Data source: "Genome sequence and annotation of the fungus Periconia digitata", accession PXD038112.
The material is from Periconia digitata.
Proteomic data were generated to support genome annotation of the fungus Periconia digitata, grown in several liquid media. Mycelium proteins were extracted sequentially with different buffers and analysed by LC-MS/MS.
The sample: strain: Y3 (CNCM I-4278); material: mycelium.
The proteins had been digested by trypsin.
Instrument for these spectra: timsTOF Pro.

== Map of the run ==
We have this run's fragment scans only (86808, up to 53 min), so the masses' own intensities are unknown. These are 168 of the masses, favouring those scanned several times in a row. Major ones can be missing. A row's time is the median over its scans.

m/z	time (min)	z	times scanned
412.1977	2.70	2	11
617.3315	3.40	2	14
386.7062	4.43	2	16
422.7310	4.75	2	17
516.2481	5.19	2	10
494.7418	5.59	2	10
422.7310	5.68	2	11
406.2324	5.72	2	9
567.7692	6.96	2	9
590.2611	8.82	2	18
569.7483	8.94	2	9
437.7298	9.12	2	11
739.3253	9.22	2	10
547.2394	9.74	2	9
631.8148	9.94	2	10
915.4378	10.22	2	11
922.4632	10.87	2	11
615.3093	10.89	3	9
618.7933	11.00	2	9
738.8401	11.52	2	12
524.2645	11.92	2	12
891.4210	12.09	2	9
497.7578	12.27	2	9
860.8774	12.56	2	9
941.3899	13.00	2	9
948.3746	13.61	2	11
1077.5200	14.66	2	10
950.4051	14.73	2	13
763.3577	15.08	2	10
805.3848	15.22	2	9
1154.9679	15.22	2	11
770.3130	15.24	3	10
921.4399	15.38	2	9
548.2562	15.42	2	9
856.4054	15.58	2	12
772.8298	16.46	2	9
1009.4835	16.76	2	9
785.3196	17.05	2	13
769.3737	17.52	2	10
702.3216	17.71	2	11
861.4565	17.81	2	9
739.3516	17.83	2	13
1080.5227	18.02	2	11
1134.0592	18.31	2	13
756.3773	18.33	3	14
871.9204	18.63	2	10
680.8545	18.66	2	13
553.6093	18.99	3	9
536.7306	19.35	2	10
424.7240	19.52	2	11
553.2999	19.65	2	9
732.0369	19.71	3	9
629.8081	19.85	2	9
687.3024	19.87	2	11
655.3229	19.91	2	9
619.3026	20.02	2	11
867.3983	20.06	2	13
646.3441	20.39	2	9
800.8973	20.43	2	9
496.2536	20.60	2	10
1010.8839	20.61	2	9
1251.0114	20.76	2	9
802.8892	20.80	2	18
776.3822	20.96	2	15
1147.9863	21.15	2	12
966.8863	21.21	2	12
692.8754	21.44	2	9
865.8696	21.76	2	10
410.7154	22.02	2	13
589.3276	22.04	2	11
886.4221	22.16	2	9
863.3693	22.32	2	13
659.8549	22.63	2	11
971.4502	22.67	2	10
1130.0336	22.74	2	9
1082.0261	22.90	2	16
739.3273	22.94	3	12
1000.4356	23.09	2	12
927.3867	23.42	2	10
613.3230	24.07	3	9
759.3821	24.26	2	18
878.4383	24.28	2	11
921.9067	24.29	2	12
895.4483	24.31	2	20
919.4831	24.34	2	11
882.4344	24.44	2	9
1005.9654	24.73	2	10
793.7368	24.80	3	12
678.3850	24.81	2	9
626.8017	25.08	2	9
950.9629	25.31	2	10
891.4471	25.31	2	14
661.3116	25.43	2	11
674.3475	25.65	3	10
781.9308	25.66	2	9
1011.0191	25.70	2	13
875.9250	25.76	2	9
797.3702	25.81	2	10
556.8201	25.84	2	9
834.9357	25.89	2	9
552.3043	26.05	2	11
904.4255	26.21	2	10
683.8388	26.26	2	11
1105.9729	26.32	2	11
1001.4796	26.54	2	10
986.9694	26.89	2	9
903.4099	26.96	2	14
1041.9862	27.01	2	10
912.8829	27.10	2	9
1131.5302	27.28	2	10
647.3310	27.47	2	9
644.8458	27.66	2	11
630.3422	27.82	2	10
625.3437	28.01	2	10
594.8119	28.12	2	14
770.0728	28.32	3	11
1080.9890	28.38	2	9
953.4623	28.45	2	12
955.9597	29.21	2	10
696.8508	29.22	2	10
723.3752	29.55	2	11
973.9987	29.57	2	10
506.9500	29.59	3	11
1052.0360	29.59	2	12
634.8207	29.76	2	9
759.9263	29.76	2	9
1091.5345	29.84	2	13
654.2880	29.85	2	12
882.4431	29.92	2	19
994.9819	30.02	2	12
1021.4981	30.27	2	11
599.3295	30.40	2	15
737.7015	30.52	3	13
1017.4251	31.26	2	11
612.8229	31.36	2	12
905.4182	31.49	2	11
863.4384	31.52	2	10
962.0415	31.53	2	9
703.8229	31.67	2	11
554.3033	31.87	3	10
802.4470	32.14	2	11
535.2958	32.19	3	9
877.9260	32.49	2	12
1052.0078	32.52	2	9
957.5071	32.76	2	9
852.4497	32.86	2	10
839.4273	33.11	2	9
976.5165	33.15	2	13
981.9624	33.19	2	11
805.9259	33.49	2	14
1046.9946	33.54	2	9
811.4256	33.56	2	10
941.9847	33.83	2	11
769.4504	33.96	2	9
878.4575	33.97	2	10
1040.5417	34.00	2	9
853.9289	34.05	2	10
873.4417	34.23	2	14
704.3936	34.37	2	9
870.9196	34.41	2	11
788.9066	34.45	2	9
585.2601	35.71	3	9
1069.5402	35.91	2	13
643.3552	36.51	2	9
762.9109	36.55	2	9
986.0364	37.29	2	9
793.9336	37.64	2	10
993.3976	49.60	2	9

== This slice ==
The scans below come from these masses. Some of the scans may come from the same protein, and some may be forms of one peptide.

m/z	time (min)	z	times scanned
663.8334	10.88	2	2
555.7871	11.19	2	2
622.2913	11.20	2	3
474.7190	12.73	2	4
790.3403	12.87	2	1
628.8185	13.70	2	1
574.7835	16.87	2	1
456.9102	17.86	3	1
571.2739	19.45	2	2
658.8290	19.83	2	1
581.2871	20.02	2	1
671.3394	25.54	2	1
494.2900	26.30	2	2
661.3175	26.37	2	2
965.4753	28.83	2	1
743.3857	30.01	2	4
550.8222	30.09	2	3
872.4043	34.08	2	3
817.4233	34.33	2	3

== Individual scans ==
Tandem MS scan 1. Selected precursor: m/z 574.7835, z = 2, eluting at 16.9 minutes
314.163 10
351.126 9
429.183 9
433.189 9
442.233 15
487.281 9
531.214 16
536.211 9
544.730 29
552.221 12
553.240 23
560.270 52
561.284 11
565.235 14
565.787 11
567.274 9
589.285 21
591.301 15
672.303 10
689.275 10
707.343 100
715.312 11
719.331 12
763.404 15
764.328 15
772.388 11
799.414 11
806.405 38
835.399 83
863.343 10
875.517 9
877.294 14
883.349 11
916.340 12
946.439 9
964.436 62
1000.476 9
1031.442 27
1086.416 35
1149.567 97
Sequence: ALEQFEQAGR - 90%
From: CDC20/Fizzy WD40 domain-containing protein (PDIGIT_LOCUS10887, A0A9W4UN90)
Fragment matches: 314.163 -> b3, 442.233 -> b4, 560.270 -> y5, 565.787 -> prec-H2O++, 589.285 -> b5, 707.343 -> y6, 835.399 -> y7, 946.439 -> y8-H2O, 964.436 -> y8

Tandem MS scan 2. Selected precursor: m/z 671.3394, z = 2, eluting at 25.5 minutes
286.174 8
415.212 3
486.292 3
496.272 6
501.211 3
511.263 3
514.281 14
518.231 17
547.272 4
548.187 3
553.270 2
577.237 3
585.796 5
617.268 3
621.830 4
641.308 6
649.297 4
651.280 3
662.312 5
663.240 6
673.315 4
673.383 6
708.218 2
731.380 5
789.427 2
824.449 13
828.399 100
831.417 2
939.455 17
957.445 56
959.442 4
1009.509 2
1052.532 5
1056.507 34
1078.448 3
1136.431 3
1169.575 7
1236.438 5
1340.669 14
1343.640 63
Sequence: TALVEPNVPMDR - 99%
From: Delta(24)-sterol reductase (PDIGIT_LOCUS5467, A0A9W4UCG4)
Fragment matches: 286.174 -> b3, 486.292 -> a5, 496.272 -> b5-H2O, 501.211 -> y4-NH3, 514.281 -> b5, 518.231 -> y4, 824.449 -> b8, 828.399 -> y7, 957.445 -> y8, 1052.532 -> b10, 1056.507 -> y9, 1169.575 -> y10

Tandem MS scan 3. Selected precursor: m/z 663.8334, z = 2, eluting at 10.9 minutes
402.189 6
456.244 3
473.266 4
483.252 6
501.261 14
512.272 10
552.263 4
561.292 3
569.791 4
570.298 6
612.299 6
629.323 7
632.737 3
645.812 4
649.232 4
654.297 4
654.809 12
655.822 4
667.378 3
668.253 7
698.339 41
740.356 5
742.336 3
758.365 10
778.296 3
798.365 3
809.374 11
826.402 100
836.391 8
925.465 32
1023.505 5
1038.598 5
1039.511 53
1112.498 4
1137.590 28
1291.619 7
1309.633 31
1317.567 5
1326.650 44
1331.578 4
Sequence: STVNVQEGPNGPK - 99%
From: Homoaconitase, mitochondrial (PDIGIT_LOCUS7065, A0A9W4XV40)
Fragment matches: 402.189 -> b4, 473.266 -> a5, 483.252 -> b5-H2O, 501.261 -> b5, 512.272 -> y5, 552.263 -> y6-NH3, 569.791 -> y11++, 612.299 -> b6-NH3, 629.323 -> b6, 698.339 -> y7, 740.356 -> b7-H2O, 758.365 -> b7, 798.365 -> b8-NH3, 809.374 -> y8-NH3, 826.402 -> y8, 925.465 -> y9, 1039.511 -> y10, 1326.650 -> prec

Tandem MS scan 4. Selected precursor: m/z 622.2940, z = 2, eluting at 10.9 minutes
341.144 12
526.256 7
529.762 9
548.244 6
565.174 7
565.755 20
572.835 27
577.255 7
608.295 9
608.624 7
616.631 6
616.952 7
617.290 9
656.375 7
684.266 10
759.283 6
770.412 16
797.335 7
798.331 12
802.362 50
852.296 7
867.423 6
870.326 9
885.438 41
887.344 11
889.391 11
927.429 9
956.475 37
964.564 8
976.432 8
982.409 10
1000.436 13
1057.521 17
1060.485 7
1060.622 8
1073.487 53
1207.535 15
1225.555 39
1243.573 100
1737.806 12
Sequence: DATADNNGQIPK - 99%
From: Homoaconitase, mitochondrial (PDIGIT_LOCUS7065, A0A9W4XV40)
Fragment matches: 341.144 -> b4-H2O, 656.375 -> y6, 759.283 -> b8, 770.412 -> y7, 867.423 -> y8-H2O, 870.326 -> b9-NH3, 885.438 -> y8, 887.344 -> b9, 956.475 -> y9, 982.409 -> b10-H2O, 1000.436 -> b10, 1057.521 -> y10

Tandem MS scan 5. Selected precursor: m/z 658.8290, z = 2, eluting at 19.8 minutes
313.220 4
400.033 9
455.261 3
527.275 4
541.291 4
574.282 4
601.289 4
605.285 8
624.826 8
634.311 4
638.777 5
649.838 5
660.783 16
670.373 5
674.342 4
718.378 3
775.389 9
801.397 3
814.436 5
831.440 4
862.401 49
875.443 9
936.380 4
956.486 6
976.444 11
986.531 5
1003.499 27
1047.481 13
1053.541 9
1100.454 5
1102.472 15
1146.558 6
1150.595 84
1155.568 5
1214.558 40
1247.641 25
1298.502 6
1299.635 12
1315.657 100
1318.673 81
Sequence: AVVANPMGDTVSR - 90%
From: DNA-directed RNA polymerases I and III subunit RPAC1 (PDIGIT_LOCUS1799, A0A9W4XKU5)
Fragment matches: 455.261 -> b5, 634.311 -> y6, 862.401 -> y8, 976.444 -> y9, 1047.481 -> y10, 1146.558 -> y11

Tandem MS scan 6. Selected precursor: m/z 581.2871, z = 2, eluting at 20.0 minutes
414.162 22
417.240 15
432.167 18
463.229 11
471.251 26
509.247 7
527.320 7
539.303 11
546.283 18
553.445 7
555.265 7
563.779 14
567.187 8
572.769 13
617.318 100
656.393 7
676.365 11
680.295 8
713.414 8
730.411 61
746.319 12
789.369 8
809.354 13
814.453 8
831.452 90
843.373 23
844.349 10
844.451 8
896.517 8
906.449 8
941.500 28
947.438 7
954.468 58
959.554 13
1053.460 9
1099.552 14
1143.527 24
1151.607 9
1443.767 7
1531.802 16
Sequence: DSQTLAEIER - 98%
From: AAA+ ATPase domain-containing protein (PDIGIT_LOCUS7407, A0A9W4UEB6)
Fragment matches: 414.162 -> b4-H2O, 417.240 -> y3, 432.167 -> b4, 471.251 -> y8-H2O++, 546.283 -> y4, 572.769 -> prec-NH3++, 617.318 -> y5, 730.411 -> y6, 831.452 -> y7, 941.500 -> y8-H2O

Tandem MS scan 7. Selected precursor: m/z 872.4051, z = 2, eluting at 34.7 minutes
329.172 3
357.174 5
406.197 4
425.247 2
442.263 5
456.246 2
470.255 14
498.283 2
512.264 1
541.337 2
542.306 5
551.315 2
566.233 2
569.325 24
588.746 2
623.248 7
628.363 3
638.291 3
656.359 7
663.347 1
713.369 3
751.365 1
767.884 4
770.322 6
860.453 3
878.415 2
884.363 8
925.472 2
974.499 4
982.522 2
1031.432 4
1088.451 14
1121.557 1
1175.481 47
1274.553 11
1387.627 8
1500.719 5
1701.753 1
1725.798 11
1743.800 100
Sequence: AGDILVSGFNFGC[+57.0215]GSSR - 99%
From: Homoaconitase, mitochondrial (PDIGIT_LOCUS7065, A0A9W4XV40)
Fragment matches: 357.174 -> b4, 406.197 -> y4, 442.263 -> a5, 470.255 -> b5, 551.315 -> b6-H2O, 566.233 -> y5, 569.325 -> b6, 623.248 -> y6, 628.363 -> a7, 656.359 -> b7, 713.369 -> b8, 770.322 -> y7, 860.453 -> b9, 884.363 -> y8, 974.499 -> b10, 1031.432 -> y9, 1088.451 -> y10, 1121.557 -> b11, 1175.481 -> y11, 1274.553 -> y12, 1387.627 -> y13, 1500.719 -> y14, 1743.800 -> prec

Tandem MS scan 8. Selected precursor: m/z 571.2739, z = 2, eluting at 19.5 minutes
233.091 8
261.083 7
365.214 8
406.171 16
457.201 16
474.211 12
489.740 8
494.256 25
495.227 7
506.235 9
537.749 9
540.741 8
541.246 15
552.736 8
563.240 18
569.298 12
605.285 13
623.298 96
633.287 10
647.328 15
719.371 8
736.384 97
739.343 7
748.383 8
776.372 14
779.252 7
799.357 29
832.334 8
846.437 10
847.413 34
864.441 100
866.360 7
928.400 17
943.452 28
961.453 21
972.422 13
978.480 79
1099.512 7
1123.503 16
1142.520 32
Sequence: YNQIEEFAK - 99%
From: Homoaconitase, mitochondrial (PDIGIT_LOCUS7065, A0A9W4XV40)
Fragment matches: 261.083 -> b2-NH3, 365.214 -> y3, 406.171 -> b3, 489.740 -> y8++, 494.256 -> y4, 605.285 -> y5-H2O, 623.298 -> y5, 736.384 -> y6, 846.437 -> y7-H2O, 847.413 -> y7-NH3, 864.441 -> y7, 961.453 -> y8-NH3, 978.480 -> y8

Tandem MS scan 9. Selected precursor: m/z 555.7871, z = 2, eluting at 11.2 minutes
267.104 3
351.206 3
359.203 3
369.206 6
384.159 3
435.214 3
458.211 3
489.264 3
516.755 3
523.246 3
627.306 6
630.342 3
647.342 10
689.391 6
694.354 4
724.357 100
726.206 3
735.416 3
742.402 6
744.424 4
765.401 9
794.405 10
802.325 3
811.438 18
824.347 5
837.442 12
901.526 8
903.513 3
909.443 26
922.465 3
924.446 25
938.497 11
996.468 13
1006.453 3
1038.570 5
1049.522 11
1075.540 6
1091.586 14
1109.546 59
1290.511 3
Sequence: ATTLPDVHEK - 75%
From: Delta(24)-sterol reductase (PDIGIT_LOCUS5467, A0A9W4UCG4), if the peptide is right
Fragment matches: 369.206 -> b4-H2O, 627.306 -> y5, 724.357 -> y6, 837.442 -> y7, 938.497 -> y8

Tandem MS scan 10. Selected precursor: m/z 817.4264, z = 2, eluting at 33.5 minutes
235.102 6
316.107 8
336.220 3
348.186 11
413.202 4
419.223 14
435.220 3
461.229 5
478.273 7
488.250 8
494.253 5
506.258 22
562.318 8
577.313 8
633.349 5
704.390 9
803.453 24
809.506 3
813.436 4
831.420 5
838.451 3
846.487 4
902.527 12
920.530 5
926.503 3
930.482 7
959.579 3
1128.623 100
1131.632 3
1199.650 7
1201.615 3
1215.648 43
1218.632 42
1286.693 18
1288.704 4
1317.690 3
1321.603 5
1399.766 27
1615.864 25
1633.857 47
Sequence: AYLASPEVVAASALSGK - 90%
From: Homoaconitase, mitochondrial (PDIGIT_LOCUS7065, A0A9W4XV40)
Fragment matches: 235.102 -> b2, 348.186 -> b3, 413.202 -> int. SPEV, 419.223 -> b4, 435.220 -> int. YLAS, 488.250 -> b5-H2O, 506.258 -> b5, 562.318 -> y6, 633.349 -> y7, 704.390 -> y8, 803.453 -> y9, 831.420 -> b8, 902.527 -> y10, 930.482 -> b9, 1128.623 -> y12, 1215.648 -> y13, 1286.693 -> y14, 1399.766 -> y15

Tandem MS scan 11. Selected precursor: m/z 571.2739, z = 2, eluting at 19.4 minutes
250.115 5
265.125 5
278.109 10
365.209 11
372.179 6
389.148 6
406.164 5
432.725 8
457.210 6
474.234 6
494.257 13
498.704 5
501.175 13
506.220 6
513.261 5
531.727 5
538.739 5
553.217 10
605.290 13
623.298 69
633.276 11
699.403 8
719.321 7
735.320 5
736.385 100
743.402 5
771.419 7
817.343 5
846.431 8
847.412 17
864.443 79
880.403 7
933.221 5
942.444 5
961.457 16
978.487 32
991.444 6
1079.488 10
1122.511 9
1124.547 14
Same precursor as scan 8 and at about the same time. Recurring here: scan 8's b3, y3, y4, y5, y6, y7 and y8.
Sequence: YNQIEEFAK - 99%
From: Homoaconitase, mitochondrial (PDIGIT_LOCUS7065, A0A9W4XV40)
Fragment matches: 250.115 -> a2, 278.109 -> b2, 365.209 -> y3, 389.148 -> b3-NH3, 406.164 -> b3, 432.725 -> y7++, 494.257 -> y4, 605.290 -> y5-H2O, 623.298 -> y5, 736.385 -> y6, 846.431 -> y7-H2O, 847.412 -> y7-NH3, 864.443 -> y7, 961.457 -> y8-NH3, 978.487 -> y8

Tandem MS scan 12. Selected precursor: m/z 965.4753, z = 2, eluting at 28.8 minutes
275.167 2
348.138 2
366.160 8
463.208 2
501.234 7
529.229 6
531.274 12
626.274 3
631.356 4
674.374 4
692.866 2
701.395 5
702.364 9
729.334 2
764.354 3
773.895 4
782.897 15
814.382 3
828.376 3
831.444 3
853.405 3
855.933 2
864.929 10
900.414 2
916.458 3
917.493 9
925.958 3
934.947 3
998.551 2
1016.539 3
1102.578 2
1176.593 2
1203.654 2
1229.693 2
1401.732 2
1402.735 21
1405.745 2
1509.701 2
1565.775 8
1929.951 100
Sequence: TTYYPTTSVSQAVQEVR - 90%
From: Delta(24)-sterol reductase (PDIGIT_LOCUS5467, A0A9W4UCG4)
Fragment matches: 366.160 -> b3, 501.234 -> a4, 529.229 -> b4, 626.274 -> b5, 692.866 -> y13-NH3++, 701.395 -> y6, 773.895 -> y14-H2O++, 782.897 -> y14++, 828.376 -> b7, 855.933 -> y15-NH3++, 1102.578 -> y10, 1203.654 -> y11, 1401.732 -> y13, 1509.701 -> b14-H2O, 1929.951 -> prec

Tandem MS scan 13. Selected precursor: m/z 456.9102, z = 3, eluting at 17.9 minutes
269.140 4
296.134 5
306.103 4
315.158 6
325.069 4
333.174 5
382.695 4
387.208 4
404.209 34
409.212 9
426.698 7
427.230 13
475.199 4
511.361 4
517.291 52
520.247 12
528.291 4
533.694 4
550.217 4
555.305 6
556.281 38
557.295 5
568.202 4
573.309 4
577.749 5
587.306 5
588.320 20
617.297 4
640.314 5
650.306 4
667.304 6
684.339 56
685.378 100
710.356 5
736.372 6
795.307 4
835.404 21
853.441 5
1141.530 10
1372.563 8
Sequence: TGHIFQPALAADK - 99%
From: Homoaconitase, mitochondrial (PDIGIT_LOCUS7065, A0A9W4XV40)
Fragment matches: 296.134 -> b3, 315.158 -> y3-H2O, 333.174 -> y3, 404.209 -> y4, 409.212 -> b4, 517.291 -> y5, 528.291 -> y10-H2O++, 556.281 -> b5, 588.320 -> y6, 667.304 -> b6-NH3, 684.339 -> b6, 685.378 -> y7, 835.404 -> b8-NH3

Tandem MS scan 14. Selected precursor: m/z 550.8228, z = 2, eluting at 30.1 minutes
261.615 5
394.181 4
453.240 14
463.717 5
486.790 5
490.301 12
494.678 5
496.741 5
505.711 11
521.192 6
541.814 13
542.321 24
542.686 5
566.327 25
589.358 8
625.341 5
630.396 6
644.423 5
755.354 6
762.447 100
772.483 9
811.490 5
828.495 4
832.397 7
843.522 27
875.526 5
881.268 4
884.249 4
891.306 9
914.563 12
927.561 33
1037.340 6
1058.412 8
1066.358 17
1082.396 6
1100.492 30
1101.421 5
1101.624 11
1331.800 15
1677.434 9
Sequence: WAAQTVLALK - 85%
From: Macro domain-like protein (PDIGIT_LOCUS14366, A0A9W4UVL5)
Fragment matches: 541.814 -> prec-H2O++, 542.321 -> prec-NH3++, 644.423 -> y6, 772.483 -> y7, 843.522 -> y8, 914.563 -> y9

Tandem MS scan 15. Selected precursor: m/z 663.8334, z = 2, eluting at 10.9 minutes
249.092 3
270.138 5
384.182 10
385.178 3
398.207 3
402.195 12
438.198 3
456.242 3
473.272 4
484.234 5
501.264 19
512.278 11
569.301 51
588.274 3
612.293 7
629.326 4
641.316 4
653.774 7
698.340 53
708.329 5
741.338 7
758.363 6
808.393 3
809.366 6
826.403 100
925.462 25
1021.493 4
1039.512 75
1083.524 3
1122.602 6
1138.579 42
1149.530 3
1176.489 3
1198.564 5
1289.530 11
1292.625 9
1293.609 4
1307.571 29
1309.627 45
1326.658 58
The same precursor as scan 3 and at about the same time. The peaks in common include scan 3's b5, b6, b7, y5, y7, y8, y9 and y10.
Sequence: STVNVQEGPNGPK - 99%
From: Homoaconitase, mitochondrial (PDIGIT_LOCUS7065, A0A9W4XV40)
Fragment matches: 270.138 -> b3-H2O, 384.182 -> b4-H2O, 398.207 -> y4-NH3, 402.195 -> b4, 473.272 -> a5, 484.234 -> b5-NH3, 501.264 -> b5, 512.278 -> y5, 569.301 -> y6, 612.293 -> b6-NH3, 629.326 -> b6, 698.340 -> y7, 741.338 -> b7-NH3, 758.363 -> b7, 808.393 -> y8-H2O, 809.366 -> y8-NH3, 826.403 -> y8, 925.462 -> y9, 1021.493 -> y10-H2O, 1039.512 -> y10, 1138.579 -> y11, 1326.658 -> prec

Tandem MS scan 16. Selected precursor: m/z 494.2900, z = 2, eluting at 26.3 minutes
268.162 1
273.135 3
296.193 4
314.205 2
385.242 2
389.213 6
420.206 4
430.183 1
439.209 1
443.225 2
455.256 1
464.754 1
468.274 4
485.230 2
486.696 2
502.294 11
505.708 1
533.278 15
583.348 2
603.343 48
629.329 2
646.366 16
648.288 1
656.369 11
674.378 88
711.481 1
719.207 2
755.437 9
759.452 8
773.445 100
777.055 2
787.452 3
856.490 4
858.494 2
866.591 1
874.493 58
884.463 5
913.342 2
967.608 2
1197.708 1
Sequence: LLSADILSR - 35%
From: Endosomal peripheral membrane protein (PDIGIT_LOCUS802, A0A9W4U2G2), if the peptide is right
Fragment matches: 296.193 -> b3-H2O, 314.205 -> b3, 385.242 -> b4, 603.343 -> y5, 656.369 -> y6-H2O, 674.378 -> y6, 856.490 -> y8-H2O, 874.493 -> y8

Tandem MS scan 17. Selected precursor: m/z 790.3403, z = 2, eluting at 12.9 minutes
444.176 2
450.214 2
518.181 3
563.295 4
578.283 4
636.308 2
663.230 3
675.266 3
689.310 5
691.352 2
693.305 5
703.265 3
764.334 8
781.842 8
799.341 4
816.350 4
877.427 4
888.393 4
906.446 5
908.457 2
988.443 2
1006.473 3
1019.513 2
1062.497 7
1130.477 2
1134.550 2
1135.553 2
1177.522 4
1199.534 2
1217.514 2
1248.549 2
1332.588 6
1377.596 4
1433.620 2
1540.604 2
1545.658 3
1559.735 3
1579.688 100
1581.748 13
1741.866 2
Sequence: MAEADGQLADQSTDK - 99%
From: AAA+ ATPase domain-containing protein (PDIGIT_LOCUS7407, A0A9W4UEB6)
Fragment matches: 450.214 -> y4, 518.181 -> b5, 578.283 -> y5, 689.310 -> y13++, 693.305 -> y6, 703.265 -> b7, 764.334 -> y7, 781.842 -> prec-NH3++, 799.341 -> b8-NH3, 816.350 -> b8, 877.427 -> y8, 988.443 -> y9-NH3, 1062.497 -> y10, 1130.477 -> b11, 1177.522 -> y11, 1217.514 -> b12, 1248.549 -> y12, 1377.596 -> y13, 1579.688 -> prec

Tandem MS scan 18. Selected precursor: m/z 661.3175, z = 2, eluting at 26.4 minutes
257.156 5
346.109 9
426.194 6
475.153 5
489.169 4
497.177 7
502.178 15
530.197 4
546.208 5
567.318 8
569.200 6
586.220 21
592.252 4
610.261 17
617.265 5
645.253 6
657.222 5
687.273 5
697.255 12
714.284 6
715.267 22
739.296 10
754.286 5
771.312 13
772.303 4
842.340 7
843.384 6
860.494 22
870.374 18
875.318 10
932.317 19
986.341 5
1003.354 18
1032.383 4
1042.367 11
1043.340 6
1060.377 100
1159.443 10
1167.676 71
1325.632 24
Sequence: unidentified

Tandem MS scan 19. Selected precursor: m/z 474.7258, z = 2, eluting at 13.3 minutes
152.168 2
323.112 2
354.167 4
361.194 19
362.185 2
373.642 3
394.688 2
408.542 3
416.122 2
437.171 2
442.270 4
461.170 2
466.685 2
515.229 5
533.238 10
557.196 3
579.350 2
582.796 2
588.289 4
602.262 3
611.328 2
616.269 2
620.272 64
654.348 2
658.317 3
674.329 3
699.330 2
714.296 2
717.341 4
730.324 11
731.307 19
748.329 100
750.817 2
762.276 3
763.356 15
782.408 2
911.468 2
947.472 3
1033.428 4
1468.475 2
Sequence: SIQSGDWR - 99%
From: Delta(24)-sterol reductase (PDIGIT_LOCUS5467, A0A9W4UCG4)
Fragment matches: 361.194 -> y2, 515.229 -> y4-H2O, 533.238 -> y4, 602.262 -> y5-H2O, 620.272 -> y5, 730.324 -> y6-H2O, 731.307 -> y6-NH3, 748.329 -> y6

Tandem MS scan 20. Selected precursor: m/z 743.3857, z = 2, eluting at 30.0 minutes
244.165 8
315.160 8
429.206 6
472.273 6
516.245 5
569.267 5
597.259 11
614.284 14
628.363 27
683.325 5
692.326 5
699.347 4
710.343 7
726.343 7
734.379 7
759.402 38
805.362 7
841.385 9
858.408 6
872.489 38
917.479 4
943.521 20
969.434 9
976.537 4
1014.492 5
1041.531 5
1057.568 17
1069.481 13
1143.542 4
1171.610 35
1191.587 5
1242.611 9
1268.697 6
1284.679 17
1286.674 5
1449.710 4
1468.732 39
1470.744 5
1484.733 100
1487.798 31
Sequence: NSINNALMGVEVPK - 99%
From: Homoaconitase, mitochondrial (PDIGIT_LOCUS7065, A0A9W4XV40)
Fragment matches: 244.165 -> y2, 315.160 -> b3, 429.206 -> b4, 472.273 -> y4, 597.259 -> b6-NH3, 614.284 -> b6, 628.363 -> y6, 710.343 -> b7-NH3, 734.379 -> prec-H2O++, 759.402 -> y7, 841.385 -> b8-NH3, 858.408 -> b8, 872.489 -> y8, 943.521 -> y9, 1014.492 -> b10, 1057.568 -> y10, 1143.542 -> b11, 1171.610 -> y11, 1242.611 -> b12, 1284.679 -> y12

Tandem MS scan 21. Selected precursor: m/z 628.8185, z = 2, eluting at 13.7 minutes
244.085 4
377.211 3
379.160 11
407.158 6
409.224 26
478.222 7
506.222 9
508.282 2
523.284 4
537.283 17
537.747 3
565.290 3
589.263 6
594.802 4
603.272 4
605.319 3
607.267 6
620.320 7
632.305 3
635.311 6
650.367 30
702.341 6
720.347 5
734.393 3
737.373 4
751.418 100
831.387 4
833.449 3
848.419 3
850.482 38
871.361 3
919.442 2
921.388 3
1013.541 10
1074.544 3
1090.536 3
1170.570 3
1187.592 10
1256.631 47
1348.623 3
Sequence: AGDYVTLQPHR - 99%
From: Homoaconitase, mitochondrial (PDIGIT_LOCUS7065, A0A9W4XV40)
Fragment matches: 379.160 -> a4, 407.158 -> b4, 409.224 -> y3, 478.222 -> a5, 506.222 -> b5, 537.283 -> y4, 589.263 -> b6-H2O, 607.267 -> b6, 650.367 -> y5, 702.341 -> b7-H2O, 720.347 -> b7, 734.393 -> y6-NH3, 751.418 -> y6, 831.387 -> b8-NH3, 833.449 -> y7-NH3, 848.419 -> b8, 850.482 -> y7, 1013.541 -> y8, 1256.631 -> prec

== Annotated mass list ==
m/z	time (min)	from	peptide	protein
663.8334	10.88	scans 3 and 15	STVNVQEGPNGPK	Homoaconitase, mitochondrial (A0A9W4XV40)
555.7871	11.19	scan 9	ATTLPDVHEK (uncertain)	Delta(24)-sterol reductase (A0A9W4UCG4), if the peptide is right
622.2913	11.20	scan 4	DATADNNGQIPK	Homoaconitase, mitochondrial (A0A9W4XV40)
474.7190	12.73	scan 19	SIQSGDWR	Delta(24)-sterol reductase (A0A9W4UCG4)
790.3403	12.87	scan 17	MAEADGQLADQSTDK	AAA+ ATPase domain-containing protein (A0A9W4UEB6)
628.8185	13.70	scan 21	AGDYVTLQPHR	Homoaconitase, mitochondrial (A0A9W4XV40)
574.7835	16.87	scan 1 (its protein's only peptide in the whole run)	ALEQFEQAGR	CDC20/Fizzy WD40 domain-containing protein (A0A9W4UN90) (rests on one peptide)
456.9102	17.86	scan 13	TGHIFQPALAADK	Homoaconitase, mitochondrial (A0A9W4XV40)
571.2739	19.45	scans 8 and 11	YNQIEEFAK	Homoaconitase, mitochondrial (A0A9W4XV40)
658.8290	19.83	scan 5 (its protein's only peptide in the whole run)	AVVANPMGDTVSR	DNA-directed RNA polymerases I and III subunit RPAC1 (A0A9W4XKU5) (rests on one peptide)
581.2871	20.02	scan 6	DSQTLAEIER	AAA+ ATPase domain-containing protein (A0A9W4UEB6)
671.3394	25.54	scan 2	TALVEPNVPMDR	Delta(24)-sterol reductase (A0A9W4UCG4)
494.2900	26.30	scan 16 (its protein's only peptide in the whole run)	LLSADILSR (only a guess)	Endosomal peripheral membrane protein (A0A9W4U2G2), if the peptide is right (rests on one peptide)
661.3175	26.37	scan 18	no label	-
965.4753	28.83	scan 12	TTYYPTTSVSQAVQEVR	Delta(24)-sterol reductase (A0A9W4UCG4)
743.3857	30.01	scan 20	NSINNALMGVEVPK	Homoaconitase, mitochondrial (A0A9W4XV40)
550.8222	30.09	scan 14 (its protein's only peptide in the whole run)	WAAQTVLALK	Macro domain-like protein (A0A9W4UVL5) (rests on one peptide)
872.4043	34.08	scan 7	AGDILVSGFNFGC[+57.0215]GSSR	Homoaconitase, mitochondrial (A0A9W4XV40)
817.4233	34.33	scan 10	AYLASPEVVAASALSGK	Homoaconitase, mitochondrial (A0A9W4XV40)

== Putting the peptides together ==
- Scans 2, 12 and 19: 3 peptides of Delta(24)-sterol reductase (PDIGIT_LOCUS5467, A0A9W4UCG4). These scans cover residues 61-72, 171-187 and 476-483 of its 494 residues. Scan 9 may belong here too.
- Scans 3, 4, 7, 8, 10, 11, 13, 15, 20 and 21: 8 peptides of Homoaconitase, mitochondrial (PDIGIT_LOCUS7065, A0A9W4XV40). These scans cover residues 104-114, 161-169, 363-375, 441-452, 529-545, 677-693, 720-733 and 796-808 of its 841 residues.
- Scans 6 and 17: 2 peptides of AAA+ ATPase domain-containing protein (PDIGIT_LOCUS7407, A0A9W4UEB6). These scans cover residues 77-86 and 239-253 of its 1336 residues.